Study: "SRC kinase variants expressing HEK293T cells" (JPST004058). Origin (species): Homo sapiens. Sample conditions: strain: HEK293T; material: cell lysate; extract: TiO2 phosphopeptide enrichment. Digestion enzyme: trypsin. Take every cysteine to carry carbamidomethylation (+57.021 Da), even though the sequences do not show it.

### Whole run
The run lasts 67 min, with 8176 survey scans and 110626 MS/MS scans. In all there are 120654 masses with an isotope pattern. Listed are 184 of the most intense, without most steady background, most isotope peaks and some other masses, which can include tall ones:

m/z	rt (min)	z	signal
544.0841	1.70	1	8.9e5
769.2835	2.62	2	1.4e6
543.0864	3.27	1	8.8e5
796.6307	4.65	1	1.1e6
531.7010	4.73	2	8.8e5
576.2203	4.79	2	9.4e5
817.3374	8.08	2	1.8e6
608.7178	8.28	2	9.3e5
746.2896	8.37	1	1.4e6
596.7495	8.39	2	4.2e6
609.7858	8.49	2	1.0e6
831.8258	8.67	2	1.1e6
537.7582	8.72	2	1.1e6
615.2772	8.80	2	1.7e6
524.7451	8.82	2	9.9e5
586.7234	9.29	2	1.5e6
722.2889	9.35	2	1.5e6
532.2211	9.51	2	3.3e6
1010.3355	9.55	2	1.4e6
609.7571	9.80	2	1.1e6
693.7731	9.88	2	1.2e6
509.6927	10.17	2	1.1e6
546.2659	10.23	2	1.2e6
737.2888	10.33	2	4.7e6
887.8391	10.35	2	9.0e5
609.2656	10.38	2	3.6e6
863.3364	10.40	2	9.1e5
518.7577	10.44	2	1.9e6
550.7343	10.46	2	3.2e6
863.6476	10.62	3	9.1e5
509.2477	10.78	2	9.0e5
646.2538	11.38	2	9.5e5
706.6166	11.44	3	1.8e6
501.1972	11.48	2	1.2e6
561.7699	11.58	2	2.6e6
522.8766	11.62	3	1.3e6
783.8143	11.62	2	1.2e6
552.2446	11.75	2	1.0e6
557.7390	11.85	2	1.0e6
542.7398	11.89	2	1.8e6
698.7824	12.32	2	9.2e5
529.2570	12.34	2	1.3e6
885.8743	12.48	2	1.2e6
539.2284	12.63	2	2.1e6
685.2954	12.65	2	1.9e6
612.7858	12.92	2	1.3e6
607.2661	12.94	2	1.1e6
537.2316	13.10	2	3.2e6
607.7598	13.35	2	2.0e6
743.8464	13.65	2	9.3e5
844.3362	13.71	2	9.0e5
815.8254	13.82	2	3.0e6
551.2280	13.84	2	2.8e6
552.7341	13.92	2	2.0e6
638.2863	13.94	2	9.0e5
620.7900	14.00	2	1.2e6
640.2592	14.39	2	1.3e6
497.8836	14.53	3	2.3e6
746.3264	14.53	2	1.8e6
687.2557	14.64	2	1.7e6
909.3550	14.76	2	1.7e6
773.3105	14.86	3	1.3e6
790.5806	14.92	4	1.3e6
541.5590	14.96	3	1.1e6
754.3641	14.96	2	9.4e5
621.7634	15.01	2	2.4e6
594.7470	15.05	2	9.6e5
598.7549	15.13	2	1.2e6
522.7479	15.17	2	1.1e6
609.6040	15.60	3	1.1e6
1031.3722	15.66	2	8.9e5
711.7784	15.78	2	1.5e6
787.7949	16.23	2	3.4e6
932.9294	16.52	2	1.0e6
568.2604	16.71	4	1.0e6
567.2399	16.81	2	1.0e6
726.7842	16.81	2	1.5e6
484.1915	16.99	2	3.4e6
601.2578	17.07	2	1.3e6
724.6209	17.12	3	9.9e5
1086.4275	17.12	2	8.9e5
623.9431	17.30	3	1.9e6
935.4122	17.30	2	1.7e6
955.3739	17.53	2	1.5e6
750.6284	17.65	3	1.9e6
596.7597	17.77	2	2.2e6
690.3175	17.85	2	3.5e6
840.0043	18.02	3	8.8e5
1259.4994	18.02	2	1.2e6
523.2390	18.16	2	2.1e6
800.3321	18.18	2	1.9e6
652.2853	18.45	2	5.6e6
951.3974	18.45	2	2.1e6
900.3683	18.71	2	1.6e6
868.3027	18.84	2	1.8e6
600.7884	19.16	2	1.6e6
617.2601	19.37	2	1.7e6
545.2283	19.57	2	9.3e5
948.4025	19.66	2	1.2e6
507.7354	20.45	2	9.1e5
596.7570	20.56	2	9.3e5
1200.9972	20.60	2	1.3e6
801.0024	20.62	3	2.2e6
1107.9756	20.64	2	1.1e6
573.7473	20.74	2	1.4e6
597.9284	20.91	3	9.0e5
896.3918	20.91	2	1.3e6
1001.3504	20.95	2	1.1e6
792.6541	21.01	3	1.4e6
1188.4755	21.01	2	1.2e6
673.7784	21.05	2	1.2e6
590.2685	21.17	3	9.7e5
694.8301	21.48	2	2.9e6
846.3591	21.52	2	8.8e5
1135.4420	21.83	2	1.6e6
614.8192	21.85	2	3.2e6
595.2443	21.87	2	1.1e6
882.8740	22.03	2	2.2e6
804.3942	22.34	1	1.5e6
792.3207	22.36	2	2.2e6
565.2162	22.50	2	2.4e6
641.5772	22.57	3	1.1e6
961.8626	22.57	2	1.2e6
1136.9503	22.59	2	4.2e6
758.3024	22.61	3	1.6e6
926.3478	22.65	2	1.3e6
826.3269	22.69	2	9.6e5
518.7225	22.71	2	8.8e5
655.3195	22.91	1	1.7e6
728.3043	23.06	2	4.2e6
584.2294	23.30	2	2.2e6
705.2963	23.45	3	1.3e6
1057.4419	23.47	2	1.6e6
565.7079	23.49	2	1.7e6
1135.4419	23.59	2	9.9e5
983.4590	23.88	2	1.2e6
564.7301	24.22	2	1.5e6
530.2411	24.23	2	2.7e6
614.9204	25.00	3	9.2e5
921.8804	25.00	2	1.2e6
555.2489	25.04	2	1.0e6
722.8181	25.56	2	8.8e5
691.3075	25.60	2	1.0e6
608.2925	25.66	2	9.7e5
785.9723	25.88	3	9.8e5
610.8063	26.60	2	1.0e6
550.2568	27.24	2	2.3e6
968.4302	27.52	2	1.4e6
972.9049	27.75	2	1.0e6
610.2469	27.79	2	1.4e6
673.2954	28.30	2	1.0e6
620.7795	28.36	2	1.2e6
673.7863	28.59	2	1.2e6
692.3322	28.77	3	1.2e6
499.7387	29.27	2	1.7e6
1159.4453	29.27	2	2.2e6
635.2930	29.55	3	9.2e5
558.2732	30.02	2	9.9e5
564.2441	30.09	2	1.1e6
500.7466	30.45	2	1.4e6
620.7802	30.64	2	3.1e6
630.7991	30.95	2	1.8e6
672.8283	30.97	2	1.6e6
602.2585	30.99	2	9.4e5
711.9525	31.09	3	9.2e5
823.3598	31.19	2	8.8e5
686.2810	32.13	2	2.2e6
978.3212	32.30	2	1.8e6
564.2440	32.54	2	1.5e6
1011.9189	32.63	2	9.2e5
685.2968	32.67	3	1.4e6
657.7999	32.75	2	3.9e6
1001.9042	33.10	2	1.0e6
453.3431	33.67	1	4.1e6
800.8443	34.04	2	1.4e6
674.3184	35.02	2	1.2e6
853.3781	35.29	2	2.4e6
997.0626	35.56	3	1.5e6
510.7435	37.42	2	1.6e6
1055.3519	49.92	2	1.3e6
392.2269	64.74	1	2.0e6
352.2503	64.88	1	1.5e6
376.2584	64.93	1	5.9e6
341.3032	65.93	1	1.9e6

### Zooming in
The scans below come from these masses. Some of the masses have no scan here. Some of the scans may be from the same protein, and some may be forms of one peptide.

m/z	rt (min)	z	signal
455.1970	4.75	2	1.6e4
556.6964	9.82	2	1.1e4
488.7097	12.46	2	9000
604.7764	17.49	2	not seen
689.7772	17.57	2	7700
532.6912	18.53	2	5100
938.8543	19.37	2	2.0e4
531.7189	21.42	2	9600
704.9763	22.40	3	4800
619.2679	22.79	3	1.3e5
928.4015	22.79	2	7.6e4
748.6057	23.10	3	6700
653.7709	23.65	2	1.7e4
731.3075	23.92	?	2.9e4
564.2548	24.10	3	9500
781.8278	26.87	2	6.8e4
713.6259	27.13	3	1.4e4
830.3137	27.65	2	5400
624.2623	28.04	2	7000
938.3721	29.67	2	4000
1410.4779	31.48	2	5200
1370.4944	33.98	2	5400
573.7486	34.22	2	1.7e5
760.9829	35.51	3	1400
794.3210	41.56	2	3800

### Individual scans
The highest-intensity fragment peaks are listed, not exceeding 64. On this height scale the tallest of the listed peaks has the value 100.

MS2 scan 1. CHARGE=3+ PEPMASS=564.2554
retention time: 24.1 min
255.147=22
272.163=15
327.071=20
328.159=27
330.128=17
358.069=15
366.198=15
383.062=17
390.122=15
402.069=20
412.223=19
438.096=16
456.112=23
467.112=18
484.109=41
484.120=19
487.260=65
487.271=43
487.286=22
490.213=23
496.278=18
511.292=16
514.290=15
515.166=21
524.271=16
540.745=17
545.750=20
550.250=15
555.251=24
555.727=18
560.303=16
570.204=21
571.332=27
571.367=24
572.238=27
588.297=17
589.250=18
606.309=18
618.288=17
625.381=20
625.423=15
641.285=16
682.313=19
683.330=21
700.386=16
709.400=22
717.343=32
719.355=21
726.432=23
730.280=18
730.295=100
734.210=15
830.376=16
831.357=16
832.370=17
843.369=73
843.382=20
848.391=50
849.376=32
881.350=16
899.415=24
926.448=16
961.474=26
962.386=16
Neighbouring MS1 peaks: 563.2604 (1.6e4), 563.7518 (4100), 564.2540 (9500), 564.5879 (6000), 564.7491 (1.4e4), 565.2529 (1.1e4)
Candidate peptides: {"KQTETEMLY(+79.97)GSAPR": "90%"}
Assigned peaks: 730.295 y6; 487.260 b4; 848.391 b7; 487.271 y5; 717.343 b6; 961.474 b8; 255.147 y2-NH3; 843.382 y7; 412.223 y4-H2O; 588.297 b5; 830.376 b7-H2O; 831.357 b7-NH3

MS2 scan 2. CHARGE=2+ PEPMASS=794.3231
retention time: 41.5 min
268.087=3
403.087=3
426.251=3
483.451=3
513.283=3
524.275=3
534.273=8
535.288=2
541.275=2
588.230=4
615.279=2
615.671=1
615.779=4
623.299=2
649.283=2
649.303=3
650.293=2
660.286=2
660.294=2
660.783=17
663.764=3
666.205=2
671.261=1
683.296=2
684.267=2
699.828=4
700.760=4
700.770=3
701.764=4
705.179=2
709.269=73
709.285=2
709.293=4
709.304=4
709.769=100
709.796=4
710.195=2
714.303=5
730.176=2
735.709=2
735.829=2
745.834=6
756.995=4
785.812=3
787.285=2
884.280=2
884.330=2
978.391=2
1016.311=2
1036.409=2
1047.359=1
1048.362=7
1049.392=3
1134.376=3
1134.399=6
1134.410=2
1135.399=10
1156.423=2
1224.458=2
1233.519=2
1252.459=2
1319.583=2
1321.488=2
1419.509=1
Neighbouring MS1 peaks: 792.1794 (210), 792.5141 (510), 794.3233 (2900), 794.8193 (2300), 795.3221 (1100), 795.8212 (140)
Candidate peptides: {"GLPWSCS(+79.97)ADEVMR": "85%"}
Assigned peaks: 709.269 y11++; 534.273 y4; 1134.399 y9; 700.760 y11-NH3++; 513.283 a5; 785.812 precursor-NH3++; 649.303 y5; 683.296 b6-H2O; 1036.409 y9-H3PO4; 660.286 y11-H3PO4++; 541.275 b5; 1047.359 y8

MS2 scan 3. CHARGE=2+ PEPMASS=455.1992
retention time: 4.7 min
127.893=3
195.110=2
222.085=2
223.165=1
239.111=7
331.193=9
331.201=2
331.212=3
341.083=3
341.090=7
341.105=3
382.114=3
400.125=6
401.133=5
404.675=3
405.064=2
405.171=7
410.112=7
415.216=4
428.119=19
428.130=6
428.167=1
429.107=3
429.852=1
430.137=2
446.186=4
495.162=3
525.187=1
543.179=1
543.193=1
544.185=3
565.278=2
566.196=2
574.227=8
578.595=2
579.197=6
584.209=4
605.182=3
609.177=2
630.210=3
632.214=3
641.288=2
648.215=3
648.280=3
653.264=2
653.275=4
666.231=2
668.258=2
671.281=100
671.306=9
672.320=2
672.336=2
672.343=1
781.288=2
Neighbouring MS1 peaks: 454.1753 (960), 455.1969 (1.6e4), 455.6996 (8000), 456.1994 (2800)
Candidate peptides: {"THPY(+79.97)SPK": "99%"}
Assigned peaks: 671.281 y5; 428.119 int. PY(+79.97)S; 574.227 y4; 410.112 int. PY(+79.97)S-H2O; 341.090 int. PY(+79.97); 239.111 b2; 579.197 b4; 446.186 precursor-H2O++; 404.675 y6++; 648.215 b5-H2O; 666.231 b5; 653.264 y5-H2O; 331.201 y3

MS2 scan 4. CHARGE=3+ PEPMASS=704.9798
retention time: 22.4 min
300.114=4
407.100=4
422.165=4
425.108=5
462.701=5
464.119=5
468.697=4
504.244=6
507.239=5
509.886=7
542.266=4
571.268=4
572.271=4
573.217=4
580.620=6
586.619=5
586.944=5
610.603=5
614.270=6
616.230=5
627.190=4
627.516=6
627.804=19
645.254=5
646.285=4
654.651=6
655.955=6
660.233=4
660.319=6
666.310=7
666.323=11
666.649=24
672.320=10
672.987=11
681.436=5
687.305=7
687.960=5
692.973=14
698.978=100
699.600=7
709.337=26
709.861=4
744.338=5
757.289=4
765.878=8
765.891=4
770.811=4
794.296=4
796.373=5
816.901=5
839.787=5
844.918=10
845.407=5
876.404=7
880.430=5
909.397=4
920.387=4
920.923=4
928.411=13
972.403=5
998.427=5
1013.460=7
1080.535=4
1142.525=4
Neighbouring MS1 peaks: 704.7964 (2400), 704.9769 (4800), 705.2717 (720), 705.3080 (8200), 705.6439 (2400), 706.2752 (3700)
Candidate peptides: {"EQS(+79.97)GTIYLQHADEEREK": "95%"}
Assigned peaks: 698.978 precursor-H2O+++; 709.337 y11++; 627.804 y10++; 928.411 y15++; 672.320 precursor-H3PO4+++; 844.918 y14++; 765.878 y12++; 876.404 y7; 1013.460 y8; 464.119 b4-H2O; 425.108 b3; 507.239 y8++; 972.403 b8; 407.100 b3-H2O; 571.268 y9++

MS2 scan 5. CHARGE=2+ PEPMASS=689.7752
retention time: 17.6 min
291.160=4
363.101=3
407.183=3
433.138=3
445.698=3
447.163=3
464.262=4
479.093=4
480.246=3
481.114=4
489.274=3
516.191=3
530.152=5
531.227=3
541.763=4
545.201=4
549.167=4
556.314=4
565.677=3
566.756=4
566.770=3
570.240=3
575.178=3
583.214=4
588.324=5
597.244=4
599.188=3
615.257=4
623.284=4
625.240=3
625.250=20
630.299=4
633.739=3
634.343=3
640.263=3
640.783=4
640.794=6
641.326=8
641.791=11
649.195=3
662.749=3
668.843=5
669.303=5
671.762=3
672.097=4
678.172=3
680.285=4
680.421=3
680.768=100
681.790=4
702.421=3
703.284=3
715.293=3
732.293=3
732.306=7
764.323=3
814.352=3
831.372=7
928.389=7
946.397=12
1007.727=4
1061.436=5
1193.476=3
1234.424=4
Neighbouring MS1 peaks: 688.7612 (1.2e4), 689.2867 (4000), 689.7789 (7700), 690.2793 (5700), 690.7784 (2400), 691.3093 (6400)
Candidate peptides: {"EGMDDVY(+79.97)RADK": "99%"}
Assigned peaks: 680.768 precursor-H2O++; 625.250 y10++; 946.397 y7; 928.389 y7-H2O; 831.372 y6; 732.306 y5; 530.152 b5-H2O; 1061.436 y8; 640.783 precursor-H3PO4++; 570.240 int. VY(+79.97)RA; 814.352 y6-NH3; 489.274 y4; 407.183 y6-H2O++; 715.293 y5-NH3; 433.138 b4; 531.227 y8++

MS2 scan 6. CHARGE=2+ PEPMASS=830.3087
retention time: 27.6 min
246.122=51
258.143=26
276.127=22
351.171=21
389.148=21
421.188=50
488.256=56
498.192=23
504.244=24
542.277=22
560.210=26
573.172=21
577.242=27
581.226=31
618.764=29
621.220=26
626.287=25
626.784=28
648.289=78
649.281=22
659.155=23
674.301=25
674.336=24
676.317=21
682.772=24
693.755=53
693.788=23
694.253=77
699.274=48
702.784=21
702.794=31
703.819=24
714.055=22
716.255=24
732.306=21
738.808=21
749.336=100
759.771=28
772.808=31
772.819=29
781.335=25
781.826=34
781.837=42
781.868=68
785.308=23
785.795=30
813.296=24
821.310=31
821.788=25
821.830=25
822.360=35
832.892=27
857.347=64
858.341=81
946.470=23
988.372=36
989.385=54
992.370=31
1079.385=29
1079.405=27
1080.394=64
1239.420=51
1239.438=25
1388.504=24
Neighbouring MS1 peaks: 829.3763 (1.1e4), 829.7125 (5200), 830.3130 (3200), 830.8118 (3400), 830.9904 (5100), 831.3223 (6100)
Candidate peptides: {"CLFCSY(+79.97)TCGQQR": "95%"}
Assigned peaks: 749.336 y6; 648.289 y5; 694.253 y10++ isotope; 488.256 y4; 693.755 y10++; 1239.420 y9; 421.188 b3; 781.837 precursor-H3PO4++ isotope; 992.370 y7; 821.310 precursor-H2O++; 581.226 b4; 1079.405 y8; 821.788 precursor-NH3++; 781.335 precursor-H3PO4++; 732.306 y6-NH3

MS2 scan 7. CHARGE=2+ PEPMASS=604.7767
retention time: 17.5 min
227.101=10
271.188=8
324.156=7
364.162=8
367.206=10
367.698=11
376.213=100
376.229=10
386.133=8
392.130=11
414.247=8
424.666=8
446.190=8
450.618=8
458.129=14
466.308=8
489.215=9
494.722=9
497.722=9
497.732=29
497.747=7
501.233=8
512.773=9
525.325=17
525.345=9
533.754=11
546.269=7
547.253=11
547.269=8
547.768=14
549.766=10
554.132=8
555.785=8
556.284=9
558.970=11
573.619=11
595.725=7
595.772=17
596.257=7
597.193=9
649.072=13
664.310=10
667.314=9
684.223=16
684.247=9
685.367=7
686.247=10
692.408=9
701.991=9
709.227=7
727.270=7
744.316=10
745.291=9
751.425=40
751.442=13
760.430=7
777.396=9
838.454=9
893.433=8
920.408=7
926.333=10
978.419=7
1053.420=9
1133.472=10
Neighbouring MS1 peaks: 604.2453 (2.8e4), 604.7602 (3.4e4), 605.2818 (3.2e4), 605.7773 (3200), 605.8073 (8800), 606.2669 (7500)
Candidate peptides: {"DVY(+79.97)PEPPRR": "95%"}
Assigned peaks: 376.213 y6++; 751.425 y6; 497.732 y7++; 525.325 y4; 595.772 precursor-H2O++; 684.223 b5; 458.129 b3; 367.698 y6-NH3++; 367.206 y6-H2O++; 489.215 y7-NH3++; 556.284 precursor-H3PO4++ isotope; 555.785 precursor-H3PO4++; 547.269 y8++; 596.257 precursor-NH3++; 324.156 int. PEP

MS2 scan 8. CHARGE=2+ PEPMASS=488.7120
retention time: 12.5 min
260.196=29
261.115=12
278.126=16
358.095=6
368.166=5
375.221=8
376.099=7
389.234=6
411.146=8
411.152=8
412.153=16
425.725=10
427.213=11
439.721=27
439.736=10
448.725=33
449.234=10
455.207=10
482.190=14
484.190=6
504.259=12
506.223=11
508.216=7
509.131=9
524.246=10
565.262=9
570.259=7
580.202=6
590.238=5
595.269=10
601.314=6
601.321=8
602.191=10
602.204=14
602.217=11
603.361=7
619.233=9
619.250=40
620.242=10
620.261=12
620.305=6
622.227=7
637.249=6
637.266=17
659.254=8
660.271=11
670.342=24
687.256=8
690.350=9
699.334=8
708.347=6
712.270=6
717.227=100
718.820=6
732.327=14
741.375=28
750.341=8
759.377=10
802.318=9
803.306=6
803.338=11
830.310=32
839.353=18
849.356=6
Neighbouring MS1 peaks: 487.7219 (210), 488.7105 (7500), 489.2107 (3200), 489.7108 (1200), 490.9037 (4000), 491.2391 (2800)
Candidate peptides: {"HAS(+79.97)PEDIK": "99%"}
Assigned peaks: 717.227 b6; 619.250 b6-H3PO4; 830.310 b7; 260.196 y2; 741.375 y7-H3PO4; 439.721 precursor-H3PO4++; 670.342 y6-H3PO4; 839.353 y7; 278.126 b3-H3PO4; 732.327 b7-H3PO4; 504.259 y4; 602.191 b5; 375.221 y3; 601.321 y5; 376.099 b3; 358.095 b3-H2O

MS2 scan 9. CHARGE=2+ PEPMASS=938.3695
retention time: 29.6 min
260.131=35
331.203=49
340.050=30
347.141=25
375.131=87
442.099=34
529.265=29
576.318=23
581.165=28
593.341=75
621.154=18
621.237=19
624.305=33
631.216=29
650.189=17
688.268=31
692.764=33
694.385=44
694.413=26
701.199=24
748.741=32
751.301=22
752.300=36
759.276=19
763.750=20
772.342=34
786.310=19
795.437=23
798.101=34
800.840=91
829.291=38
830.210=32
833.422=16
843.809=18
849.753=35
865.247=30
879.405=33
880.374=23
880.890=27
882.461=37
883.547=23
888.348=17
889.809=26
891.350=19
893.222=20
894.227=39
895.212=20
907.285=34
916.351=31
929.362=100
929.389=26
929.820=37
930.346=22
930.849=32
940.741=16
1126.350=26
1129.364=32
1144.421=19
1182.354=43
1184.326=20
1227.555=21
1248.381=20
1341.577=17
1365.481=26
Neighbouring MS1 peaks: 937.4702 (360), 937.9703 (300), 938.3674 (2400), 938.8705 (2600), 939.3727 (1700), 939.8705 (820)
Candidate peptides: {"CDVCDY(+79.97)TSTTYVGVR": "90%", "CDVCDYT(+79.97)STTYVGVR": "10%"}
Assigned peaks, assuming the first: 929.362 precursor-H2O++; 800.840 y13++; 375.131 b3; 593.341 y5; 331.203 y3; 694.385 y6; 1182.354 b9; 882.461 y8; 347.141 a3; 576.318 y5-NH3; 795.437 y7; 751.301 y12++; 893.222 b6; 1341.577 y11; 650.189 b5

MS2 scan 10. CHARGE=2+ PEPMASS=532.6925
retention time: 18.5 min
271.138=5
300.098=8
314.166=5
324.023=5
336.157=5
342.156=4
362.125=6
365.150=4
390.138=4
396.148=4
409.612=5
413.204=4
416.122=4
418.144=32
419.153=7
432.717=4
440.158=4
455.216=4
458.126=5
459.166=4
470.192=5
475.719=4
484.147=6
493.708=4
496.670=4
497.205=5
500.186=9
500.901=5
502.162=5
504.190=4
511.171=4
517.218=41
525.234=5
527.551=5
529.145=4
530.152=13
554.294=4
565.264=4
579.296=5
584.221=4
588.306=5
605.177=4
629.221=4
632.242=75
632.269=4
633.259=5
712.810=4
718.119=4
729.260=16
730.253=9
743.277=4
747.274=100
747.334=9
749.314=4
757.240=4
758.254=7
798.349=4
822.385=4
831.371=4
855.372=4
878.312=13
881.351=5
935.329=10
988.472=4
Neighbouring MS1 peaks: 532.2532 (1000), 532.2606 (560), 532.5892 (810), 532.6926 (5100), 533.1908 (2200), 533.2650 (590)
Compared with scan 5, the neutral mass is about 314.17 Da lighter. Shifted by that mass: that scan's y5 to 418.144 (y2 here), y6 to 517.218 (y3 here), y7 to 632.242 (y4 here), y8 to 747.274 (y5 here).
Candidate peptides: {"EGMDDVY(+79.97)R": "99%"}
Assigned peaks: 747.274 y5; 632.242 y4; 517.218 y3; 418.144 y2; 729.260 y5-H2O; 878.312 y6; 530.152 b5-H2O; 935.329 y7; 500.186 y3-NH3; 730.253 y5-NH3; 300.098 b3-H2O; 459.166 y7-H2O++; 629.221 b6-H2O

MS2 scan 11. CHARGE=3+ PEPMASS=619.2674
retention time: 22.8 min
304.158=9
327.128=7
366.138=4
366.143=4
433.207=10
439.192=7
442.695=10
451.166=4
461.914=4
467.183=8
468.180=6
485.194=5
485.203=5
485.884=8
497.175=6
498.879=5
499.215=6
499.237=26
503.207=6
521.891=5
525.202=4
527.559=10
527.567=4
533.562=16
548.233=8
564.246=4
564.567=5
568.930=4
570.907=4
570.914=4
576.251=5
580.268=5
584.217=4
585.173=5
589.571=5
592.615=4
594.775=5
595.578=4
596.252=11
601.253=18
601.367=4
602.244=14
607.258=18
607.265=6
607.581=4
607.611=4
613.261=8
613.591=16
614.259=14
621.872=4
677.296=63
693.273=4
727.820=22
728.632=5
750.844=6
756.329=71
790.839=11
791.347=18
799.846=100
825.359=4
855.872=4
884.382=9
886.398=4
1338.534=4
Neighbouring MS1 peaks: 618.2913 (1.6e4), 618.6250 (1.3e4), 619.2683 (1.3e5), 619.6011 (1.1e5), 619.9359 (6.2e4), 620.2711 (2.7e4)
Compared with scan 4, the neutral mass is about 257.14 Da lighter. Shifted by that mass, divided by the ion's charge: that scan's y8 to 756.329 (y6 here), y9++ to 442.695 (y7++ here), y10++ to 499.237 (y8++ here), y15++ to 799.846 (y13++ here).
Candidate peptides: {"EQSGTIY(+79.97)LQHADEER": "99%"}
Assigned peaks: 799.846 y13++; 756.329 y6; 677.296 y10++; 499.237 y8++; 727.820 y11++; 601.253 y5-H2O; 791.347 y13-NH3++; 533.562 y13+++; 613.591 precursor-NH3+++; 602.244 y5-NH3; 790.839 y13-H2O++; 433.207 y3; 442.695 y7++; 884.382 y7; 304.158 y2; 548.233 y4; 613.261 precursor-H2O+++; 327.128 b3-H2O; 503.207 b5; 485.203 b5-H2O; 576.251 y14+++

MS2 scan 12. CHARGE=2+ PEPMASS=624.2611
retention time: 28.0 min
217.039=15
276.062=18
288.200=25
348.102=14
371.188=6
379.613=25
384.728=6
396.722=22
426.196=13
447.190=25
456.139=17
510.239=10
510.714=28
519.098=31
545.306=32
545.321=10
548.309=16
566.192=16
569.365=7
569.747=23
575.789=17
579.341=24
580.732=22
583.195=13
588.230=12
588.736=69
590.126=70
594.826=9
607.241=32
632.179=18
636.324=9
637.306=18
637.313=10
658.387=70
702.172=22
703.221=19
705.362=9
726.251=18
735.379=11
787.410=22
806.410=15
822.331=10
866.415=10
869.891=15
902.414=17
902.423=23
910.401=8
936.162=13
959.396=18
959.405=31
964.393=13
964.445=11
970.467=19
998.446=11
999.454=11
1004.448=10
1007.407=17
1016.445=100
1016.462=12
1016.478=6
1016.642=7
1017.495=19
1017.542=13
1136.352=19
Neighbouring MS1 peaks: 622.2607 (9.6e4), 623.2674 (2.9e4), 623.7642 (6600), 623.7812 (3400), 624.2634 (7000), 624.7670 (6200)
Candidate peptides: {"ACDY(+79.97)IQELR": "99%"}
Assigned peaks: 1016.445 y7; 590.126 b4; 658.387 y5; 588.736 y8++; 545.306 y4; 288.200 y2; 703.221 b5; 632.179 int. CDY(+79.97)I; 999.454 y7-H2O isotope; 998.446 y7-H2O

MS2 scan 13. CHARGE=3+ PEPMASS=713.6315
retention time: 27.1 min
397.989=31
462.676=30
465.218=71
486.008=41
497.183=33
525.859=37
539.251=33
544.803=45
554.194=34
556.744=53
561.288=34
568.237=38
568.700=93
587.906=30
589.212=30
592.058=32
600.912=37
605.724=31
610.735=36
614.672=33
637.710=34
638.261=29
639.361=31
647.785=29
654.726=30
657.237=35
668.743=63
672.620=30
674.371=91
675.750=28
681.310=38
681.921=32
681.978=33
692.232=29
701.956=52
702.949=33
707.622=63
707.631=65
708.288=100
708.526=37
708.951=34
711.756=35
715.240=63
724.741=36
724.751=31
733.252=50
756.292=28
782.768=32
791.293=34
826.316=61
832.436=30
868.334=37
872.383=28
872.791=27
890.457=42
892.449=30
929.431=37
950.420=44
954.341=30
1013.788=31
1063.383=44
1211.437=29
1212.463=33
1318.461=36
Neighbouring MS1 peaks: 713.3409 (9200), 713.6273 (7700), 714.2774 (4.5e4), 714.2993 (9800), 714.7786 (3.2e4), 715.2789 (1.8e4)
Candidate peptides: {"LDQANHS(+79.97)CENSELADLDK": "55%", "LDQANHSCENS(+79.97)ELADLDK": "5%"}
Assigned peaks, assuming the first: 674.371 y6; 668.743 b11++; 707.622 precursor-H2O+++; 733.252 b12++; 890.457 y8; 1318.461 b11-H2O; 724.741 b12-NH3++; 561.288 y5

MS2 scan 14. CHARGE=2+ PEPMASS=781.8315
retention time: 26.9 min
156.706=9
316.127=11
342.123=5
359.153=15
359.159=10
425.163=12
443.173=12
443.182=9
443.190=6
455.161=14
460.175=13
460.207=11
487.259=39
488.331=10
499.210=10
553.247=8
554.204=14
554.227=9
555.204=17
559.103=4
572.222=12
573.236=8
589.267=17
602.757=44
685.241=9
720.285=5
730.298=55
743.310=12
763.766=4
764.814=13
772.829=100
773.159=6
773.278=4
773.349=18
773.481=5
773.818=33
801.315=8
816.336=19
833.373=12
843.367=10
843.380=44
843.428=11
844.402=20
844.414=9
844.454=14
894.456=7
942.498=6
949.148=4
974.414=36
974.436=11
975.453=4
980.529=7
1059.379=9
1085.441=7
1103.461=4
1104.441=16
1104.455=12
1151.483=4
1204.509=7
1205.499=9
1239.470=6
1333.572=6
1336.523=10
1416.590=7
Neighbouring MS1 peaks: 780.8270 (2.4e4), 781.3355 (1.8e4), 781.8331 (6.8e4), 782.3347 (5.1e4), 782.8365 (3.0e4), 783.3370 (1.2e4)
Compared with scan 1, this peptide measures about 128.10 Da lighter. The peaks in common include that scan's y5, y6 and y7. Moved by the same mass: scan 1's b4 to 359.159 (b3 here), b5 to 460.207 (b4 here), b7 to 720.285 (b6 here), b8 to 833.373 (b7 here).
Candidate peptides: {"QTETEMLY(+79.97)GSAPR": "99%"}
Assigned peaks: 772.829 precursor-H2O++; 730.298 y6; 843.380 y7; 602.757 y10++; 487.259 y5; 974.414 y8; 816.336 b7-NH3; 443.173 b4-NH3; 572.222 b5-NH3; 833.373 b7; 460.207 b4; 359.159 b3; 1059.379 b8-NH3; 1085.441 y9-H2O; 1204.509 y10; 1416.590 y12-H2O; 1333.572 y11; 342.123 b3-NH3; 720.285 b6; 1103.461 y9

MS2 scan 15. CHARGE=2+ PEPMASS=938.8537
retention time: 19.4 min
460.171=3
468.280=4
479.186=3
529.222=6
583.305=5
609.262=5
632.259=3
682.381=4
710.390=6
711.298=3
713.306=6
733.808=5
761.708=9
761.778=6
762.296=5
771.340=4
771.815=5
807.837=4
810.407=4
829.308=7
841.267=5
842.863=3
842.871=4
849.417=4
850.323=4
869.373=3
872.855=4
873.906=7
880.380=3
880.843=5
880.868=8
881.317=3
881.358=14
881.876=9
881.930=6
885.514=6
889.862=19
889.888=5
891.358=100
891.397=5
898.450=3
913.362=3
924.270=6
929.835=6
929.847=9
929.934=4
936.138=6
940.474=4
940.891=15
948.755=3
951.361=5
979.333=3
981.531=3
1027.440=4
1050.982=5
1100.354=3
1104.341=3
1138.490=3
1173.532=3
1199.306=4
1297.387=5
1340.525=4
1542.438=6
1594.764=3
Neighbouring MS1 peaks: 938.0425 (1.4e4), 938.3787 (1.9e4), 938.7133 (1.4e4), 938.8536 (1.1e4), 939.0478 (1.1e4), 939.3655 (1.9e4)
Candidate peptides: {"YGDGGSSFQS(+79.97)TTGHCVH": "25%", "YGDGGSS(+79.97)FQSTTGHCVH": "10%", "YGDGGSSFQST(+79.97)TGHCVH": "10%", "YGDGGSSFQSTT(+79.97)GHCVH": "10%"}
Assigned peaks, assuming the first: 889.862 precursor-H3PO4++; 881.358 b9-H2O; 929.847 precursor-H2O++; 762.296 y14-H2O++; 609.262 y5; 1340.525 y11; 880.380 y8-H3PO4

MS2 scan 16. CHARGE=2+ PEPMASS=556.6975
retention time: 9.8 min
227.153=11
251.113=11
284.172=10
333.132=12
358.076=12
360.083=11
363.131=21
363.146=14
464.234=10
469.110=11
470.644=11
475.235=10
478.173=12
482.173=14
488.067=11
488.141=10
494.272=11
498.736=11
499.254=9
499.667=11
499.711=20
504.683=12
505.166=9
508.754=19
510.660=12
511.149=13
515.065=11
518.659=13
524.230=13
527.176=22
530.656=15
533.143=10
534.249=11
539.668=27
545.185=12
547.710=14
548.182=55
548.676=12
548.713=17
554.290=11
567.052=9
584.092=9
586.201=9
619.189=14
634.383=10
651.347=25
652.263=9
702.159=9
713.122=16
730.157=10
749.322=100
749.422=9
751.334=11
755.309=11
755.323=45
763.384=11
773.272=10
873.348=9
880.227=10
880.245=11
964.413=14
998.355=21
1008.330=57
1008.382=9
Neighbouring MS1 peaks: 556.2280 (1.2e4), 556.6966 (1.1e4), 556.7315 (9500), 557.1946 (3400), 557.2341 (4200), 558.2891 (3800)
Candidate peptides: {"NY(+79.97)Y(+79.97)EVHK": "99%"}
Assigned peaks: 548.182 precursor-NH3++; 998.355 y6; 713.122 b4-NH3; 358.076 b2; 499.667 y6++; 494.272 y4-H2O; 755.309 y5; 284.172 y2; 730.157 b4; 702.159 a4; 584.092 b3-NH3

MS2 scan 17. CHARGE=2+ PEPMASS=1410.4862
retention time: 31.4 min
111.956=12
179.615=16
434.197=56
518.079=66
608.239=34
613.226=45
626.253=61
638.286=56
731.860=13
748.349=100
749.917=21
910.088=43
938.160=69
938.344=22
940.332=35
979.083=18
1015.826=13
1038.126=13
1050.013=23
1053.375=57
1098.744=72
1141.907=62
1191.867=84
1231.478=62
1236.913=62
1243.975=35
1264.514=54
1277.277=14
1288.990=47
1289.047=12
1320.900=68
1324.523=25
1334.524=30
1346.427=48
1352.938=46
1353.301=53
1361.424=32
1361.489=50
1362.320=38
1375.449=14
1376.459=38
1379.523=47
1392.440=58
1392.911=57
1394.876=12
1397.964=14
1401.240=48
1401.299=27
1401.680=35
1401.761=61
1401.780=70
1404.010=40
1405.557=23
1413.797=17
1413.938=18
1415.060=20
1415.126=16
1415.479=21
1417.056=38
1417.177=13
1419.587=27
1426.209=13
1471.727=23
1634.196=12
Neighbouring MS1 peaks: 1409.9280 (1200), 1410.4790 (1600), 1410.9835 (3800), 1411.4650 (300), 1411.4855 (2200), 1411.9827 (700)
Candidate peptides: {"GAYGGGYGGYDDY(+79.97)GGYNDGY(+79.97)GFGSDR": "50%", "GAYGGGYGGY(+79.97)DDYGGYNDGY(+79.97)GFGSDR": "20%", "GAYGGGYGGYDDYGGY(+79.97)NDGY(+79.97)GFGSDR": "15%"}
Assigned peaks, assuming the first: 626.253 b7; 1053.375 y9; 434.197 y4; 638.286 y6; 1361.489 precursor-H3PO4++; 1346.427 y24++; 1376.459 b13; 608.239 b7-H2O; 938.344 y8; 1415.479 b14-H2O

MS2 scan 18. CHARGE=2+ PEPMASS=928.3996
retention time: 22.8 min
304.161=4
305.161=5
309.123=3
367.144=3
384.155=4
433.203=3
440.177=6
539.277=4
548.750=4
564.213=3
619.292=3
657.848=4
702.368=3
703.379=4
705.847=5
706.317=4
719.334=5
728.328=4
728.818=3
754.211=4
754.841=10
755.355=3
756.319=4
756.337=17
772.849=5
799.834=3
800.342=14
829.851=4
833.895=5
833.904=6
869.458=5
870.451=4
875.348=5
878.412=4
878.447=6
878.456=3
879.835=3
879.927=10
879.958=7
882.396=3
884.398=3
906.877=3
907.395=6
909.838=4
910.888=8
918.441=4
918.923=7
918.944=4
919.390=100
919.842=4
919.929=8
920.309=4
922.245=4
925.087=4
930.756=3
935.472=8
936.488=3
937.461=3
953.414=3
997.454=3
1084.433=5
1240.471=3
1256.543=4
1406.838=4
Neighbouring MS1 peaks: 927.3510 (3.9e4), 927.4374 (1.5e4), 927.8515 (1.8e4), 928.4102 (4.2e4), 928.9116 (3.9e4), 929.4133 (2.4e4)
The same neutral mass as scan 11, at another charge and at about the same time. The peaks in common include that scan's y2, y3, y6, y7 and y13++.
Candidate peptides: {"EQSGTIY(+79.97)LQHADEER": "90%", "EQSGT(+79.97)IYLQHADEER": "5%"}
Assigned peaks, assuming the first: 919.390 precursor-H2O++; 756.337 y12++; 384.155 b4-H2O; 756.319 y6; 304.161 y2; 799.834 y13++; 884.398 y7; 997.454 y8; 433.203 y3

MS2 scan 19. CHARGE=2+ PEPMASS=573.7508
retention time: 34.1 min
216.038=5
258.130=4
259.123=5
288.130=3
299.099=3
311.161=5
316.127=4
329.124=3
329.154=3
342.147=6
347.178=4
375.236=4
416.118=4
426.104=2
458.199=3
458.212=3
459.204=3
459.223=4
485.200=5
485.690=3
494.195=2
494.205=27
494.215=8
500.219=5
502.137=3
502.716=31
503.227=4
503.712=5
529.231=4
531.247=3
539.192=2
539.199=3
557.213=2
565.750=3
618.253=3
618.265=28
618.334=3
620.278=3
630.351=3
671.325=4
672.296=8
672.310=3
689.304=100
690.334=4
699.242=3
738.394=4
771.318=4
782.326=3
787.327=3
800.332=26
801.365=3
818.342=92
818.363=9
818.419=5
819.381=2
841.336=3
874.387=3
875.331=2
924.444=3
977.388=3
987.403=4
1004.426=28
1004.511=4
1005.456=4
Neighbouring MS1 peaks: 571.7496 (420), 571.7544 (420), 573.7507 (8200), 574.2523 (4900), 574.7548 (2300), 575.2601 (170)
Candidate peptides: {"AAWEAY(+79.97)LSR": "99%"}
Assigned peaks: 689.304 y5; 818.342 y6; 502.716 y7++; 618.265 y4; 1004.426 y7; 494.205 y7-NH3++; 800.332 y6-H2O; 987.403 y7-NH3; 316.127 int. WE; 375.236 y3; 458.199 b4

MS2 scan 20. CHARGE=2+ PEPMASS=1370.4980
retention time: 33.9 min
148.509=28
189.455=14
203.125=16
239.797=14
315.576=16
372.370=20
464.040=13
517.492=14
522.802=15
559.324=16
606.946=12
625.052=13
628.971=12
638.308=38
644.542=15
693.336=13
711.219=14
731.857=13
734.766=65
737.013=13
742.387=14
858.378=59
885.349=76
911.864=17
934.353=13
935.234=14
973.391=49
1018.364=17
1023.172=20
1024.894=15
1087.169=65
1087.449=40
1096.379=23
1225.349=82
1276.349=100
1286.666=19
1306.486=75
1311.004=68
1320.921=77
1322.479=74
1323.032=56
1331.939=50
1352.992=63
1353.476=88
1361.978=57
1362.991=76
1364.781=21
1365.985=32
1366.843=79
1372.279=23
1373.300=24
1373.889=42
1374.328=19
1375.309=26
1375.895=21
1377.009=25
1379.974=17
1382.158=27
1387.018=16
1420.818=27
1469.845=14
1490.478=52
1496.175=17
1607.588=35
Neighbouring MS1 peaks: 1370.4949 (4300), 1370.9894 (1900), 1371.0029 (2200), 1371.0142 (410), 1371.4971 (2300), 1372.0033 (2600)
Candidate peptides: {"GAYGGGYGGYDDY(+79.97)GGYNDGYGFGSDR": "50%", "GAYGGGYGGYDDYGGY(+79.97)NDGYGFGSDR": "5%"}
Assigned peaks, assuming the first: 885.349 b10-H2O; 1306.486 y24++; 858.378 y8; 1361.978 precursor-NH3++; 1490.478 b15; 973.391 y9; 1087.449 y10; 1607.588 y14

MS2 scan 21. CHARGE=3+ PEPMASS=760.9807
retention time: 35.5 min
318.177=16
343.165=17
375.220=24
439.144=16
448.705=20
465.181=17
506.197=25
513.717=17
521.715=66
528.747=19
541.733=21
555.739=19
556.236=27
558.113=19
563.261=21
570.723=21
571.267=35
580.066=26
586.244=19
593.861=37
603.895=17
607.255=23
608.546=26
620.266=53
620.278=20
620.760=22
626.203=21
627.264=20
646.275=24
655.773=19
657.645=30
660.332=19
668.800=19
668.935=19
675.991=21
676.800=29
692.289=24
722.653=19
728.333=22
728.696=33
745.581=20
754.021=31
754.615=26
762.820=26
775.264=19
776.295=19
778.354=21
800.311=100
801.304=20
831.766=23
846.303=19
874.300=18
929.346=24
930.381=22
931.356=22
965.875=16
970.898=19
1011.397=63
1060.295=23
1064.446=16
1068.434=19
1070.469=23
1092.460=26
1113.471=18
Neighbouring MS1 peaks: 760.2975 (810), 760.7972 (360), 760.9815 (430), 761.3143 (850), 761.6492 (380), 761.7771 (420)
Candidate peptides: {"EGRPS(+79.97)GEAFVELES(+79.97)EEEVK": "90%"}
Assigned peaks: 800.311 y6; 521.715 y8++; 1011.397 b9; 620.266 b11++; 571.267 b11-H3PO4++; 676.800 b12++; 1092.460 b10-H2O; 506.197 b9++; 929.346 y7; 375.220 y3; 728.333 precursor-H3PO4+++; 627.264 y10-NH3++; 660.332 y11-H3PO4++; 846.303 b8-H2O; 586.244 y9++; 775.264 b7-H2O; 555.739 b10++; 465.181 y7++

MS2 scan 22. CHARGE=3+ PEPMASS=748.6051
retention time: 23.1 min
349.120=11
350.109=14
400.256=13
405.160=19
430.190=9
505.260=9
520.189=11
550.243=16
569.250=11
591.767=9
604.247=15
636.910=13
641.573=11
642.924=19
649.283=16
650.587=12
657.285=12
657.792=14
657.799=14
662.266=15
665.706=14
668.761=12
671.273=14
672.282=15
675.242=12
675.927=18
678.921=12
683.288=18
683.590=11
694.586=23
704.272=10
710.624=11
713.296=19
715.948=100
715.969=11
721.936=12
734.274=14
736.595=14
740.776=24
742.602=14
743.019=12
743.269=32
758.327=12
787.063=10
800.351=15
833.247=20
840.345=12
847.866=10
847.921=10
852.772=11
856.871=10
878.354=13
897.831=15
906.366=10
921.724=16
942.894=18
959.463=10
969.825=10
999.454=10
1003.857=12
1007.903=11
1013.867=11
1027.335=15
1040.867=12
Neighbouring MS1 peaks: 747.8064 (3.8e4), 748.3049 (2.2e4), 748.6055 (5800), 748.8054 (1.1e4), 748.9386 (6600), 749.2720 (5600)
Candidate peptides: {"YGDGGSSFQS(+79.97)TT(+79.97)GHCVHMR": "10%", "YGDGGS(+79.97)S(+79.97)FQSTTGHCVHMR": "10%", "YGDGGS(+79.97)SFQS(+79.97)TTGHCVHMR": "5%", "YGDGGSSFQS(+79.97)T(+79.97)TGHCVHMR": "5%"}
Assigned peaks, assuming the first: 715.948 precursor-H3PO4+++; 897.831 y14++; 742.602 precursor-H2O+++; 1040.867 y18++; 675.242 y17+++; 1003.857 y17-NH3++; 969.825 b17++

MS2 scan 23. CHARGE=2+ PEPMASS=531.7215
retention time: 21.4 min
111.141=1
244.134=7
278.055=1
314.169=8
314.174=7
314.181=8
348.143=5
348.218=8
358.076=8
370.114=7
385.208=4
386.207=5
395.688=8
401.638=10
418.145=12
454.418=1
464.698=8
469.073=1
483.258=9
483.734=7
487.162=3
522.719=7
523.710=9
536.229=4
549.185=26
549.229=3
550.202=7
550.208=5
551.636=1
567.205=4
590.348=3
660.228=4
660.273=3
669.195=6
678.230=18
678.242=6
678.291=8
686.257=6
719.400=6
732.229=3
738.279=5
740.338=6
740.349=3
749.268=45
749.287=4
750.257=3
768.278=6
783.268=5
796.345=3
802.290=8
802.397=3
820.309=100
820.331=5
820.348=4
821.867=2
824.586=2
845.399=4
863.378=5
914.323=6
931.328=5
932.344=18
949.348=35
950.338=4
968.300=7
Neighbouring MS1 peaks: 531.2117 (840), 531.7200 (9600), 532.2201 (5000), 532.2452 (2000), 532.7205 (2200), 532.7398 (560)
Candidate peptides: {"LEAAEMY(+79.97)R": "99%"}
Assigned peaks: 820.309 y6; 749.268 y5; 949.348 y7; 549.185 y3; 678.230 y4; 418.145 y2; 802.290 y6-H2O; 314.169 b3; 522.719 precursor-H2O++; 931.328 y7-H2O; 385.208 b4; 660.228 y4-H2O; 732.229 y5-NH3

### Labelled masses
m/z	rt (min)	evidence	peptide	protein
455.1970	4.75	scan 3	THPY(+79.97)SPK	USF1 (or a close relative)
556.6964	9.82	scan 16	NY(+79.97)Y(+79.97)EVHK	PRC1
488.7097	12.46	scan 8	HAS(+79.97)PEDIK	DNAJB6
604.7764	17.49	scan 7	DVY(+79.97)PEPPRR	NDUFB10
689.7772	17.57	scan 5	EGMDDVY(+79.97)RADK	ZNF507
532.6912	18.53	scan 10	EGMDDVY(+79.97)R	ZNF507
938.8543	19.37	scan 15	YGDGGSSFQS(+79.97)TTGHCVH (only a guess)	HNRNPH2, if the peptide is right
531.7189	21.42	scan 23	LEAAEMY(+79.97)R	UMPS
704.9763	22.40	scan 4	EQS(+79.97)GTIYLQHADEEREK	NUP62
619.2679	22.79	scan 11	EQSGTIY(+79.97)LQHADEER	NUP62
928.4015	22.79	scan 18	EQSGTIY(+79.97)LQHADEER (site uncertain)	NUP62
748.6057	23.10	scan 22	YGDGGSSFQS(+79.97)TT(+79.97)GHCVHMR (only a guess)	HNRNPH2, if the peptide is right
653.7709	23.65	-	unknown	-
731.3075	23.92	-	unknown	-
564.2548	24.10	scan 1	KQTETEMLY(+79.97)GSAPR	PRC1
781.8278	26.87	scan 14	QTETEMLY(+79.97)GSAPR	PRC1
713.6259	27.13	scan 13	LDQANHS(+79.97)CENSELADLDK (uncertain)	EPC2, if the peptide is right
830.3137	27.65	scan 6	CLFCSY(+79.97)TCGQQR	ZNF507
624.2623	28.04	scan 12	ACDY(+79.97)IQELR	USF1
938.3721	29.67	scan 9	CDVCDY(+79.97)TSTTYVGVR (site uncertain)	ZNF507
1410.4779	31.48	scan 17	GAYGGGYGGYDDY(+79.97)GGYNDGY(+79.97)GFGSDR (site uncertain)	HNRNPH2
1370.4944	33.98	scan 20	GAYGGGYGGYDDY(+79.97)GGYNDGYGFGSDR (uncertain)	HNRNPH2, if the peptide is right
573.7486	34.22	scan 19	AAWEAY(+79.97)LSR	UMPS
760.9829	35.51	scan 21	EGRPS(+79.97)GEAFVELES(+79.97)EEEVK	HNRNPH2
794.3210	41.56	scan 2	GLPWSCS(+79.97)ADEVMR	HNRNPH2

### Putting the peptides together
- Scans 1, 14 and 16: 3 peptides of Protein regulator of cytokinesis 1 (PRC1, O43663). These scans cover residues 343-349 and 456-469 of its 620 residues.
- Scans 2, 17 and 21: 3 peptides of Heterogeneous nuclear ribonucleoprotein H2 (HNRNPH2, P55795). These scans cover residues 17-29, 50-68 and 234-259 of its 449 residues. Scans 15, 20 and 22 may belong here too.
- Scans 3 and 12: 2 peptides of Upstream stimulatory factor 1 (USF1, P22415). These scans cover residues 182-188 and 247-255 of its 310 residues. 1 of the peptides could also come from a close relative.
- Scans 4, 11 and 18: 2 peptides of Nuclear pore glycoprotein p62 (NUP62, P37198). These scans cover residues 416-432 of its 522 residues.
- Scans 5, 6, 9 and 10: 4 peptides of Zinc finger protein 507 (ZNF507, Q8TCN5). These scans cover residues 250-261, 436-446 and 760-774 of its 953 residues.
- Scans 19 and 23: 2 peptides of Uridine 5'-monophosphate synthase (UMPS, P11172). These scans cover residues 460-467 and 469-477 of its 480 residues.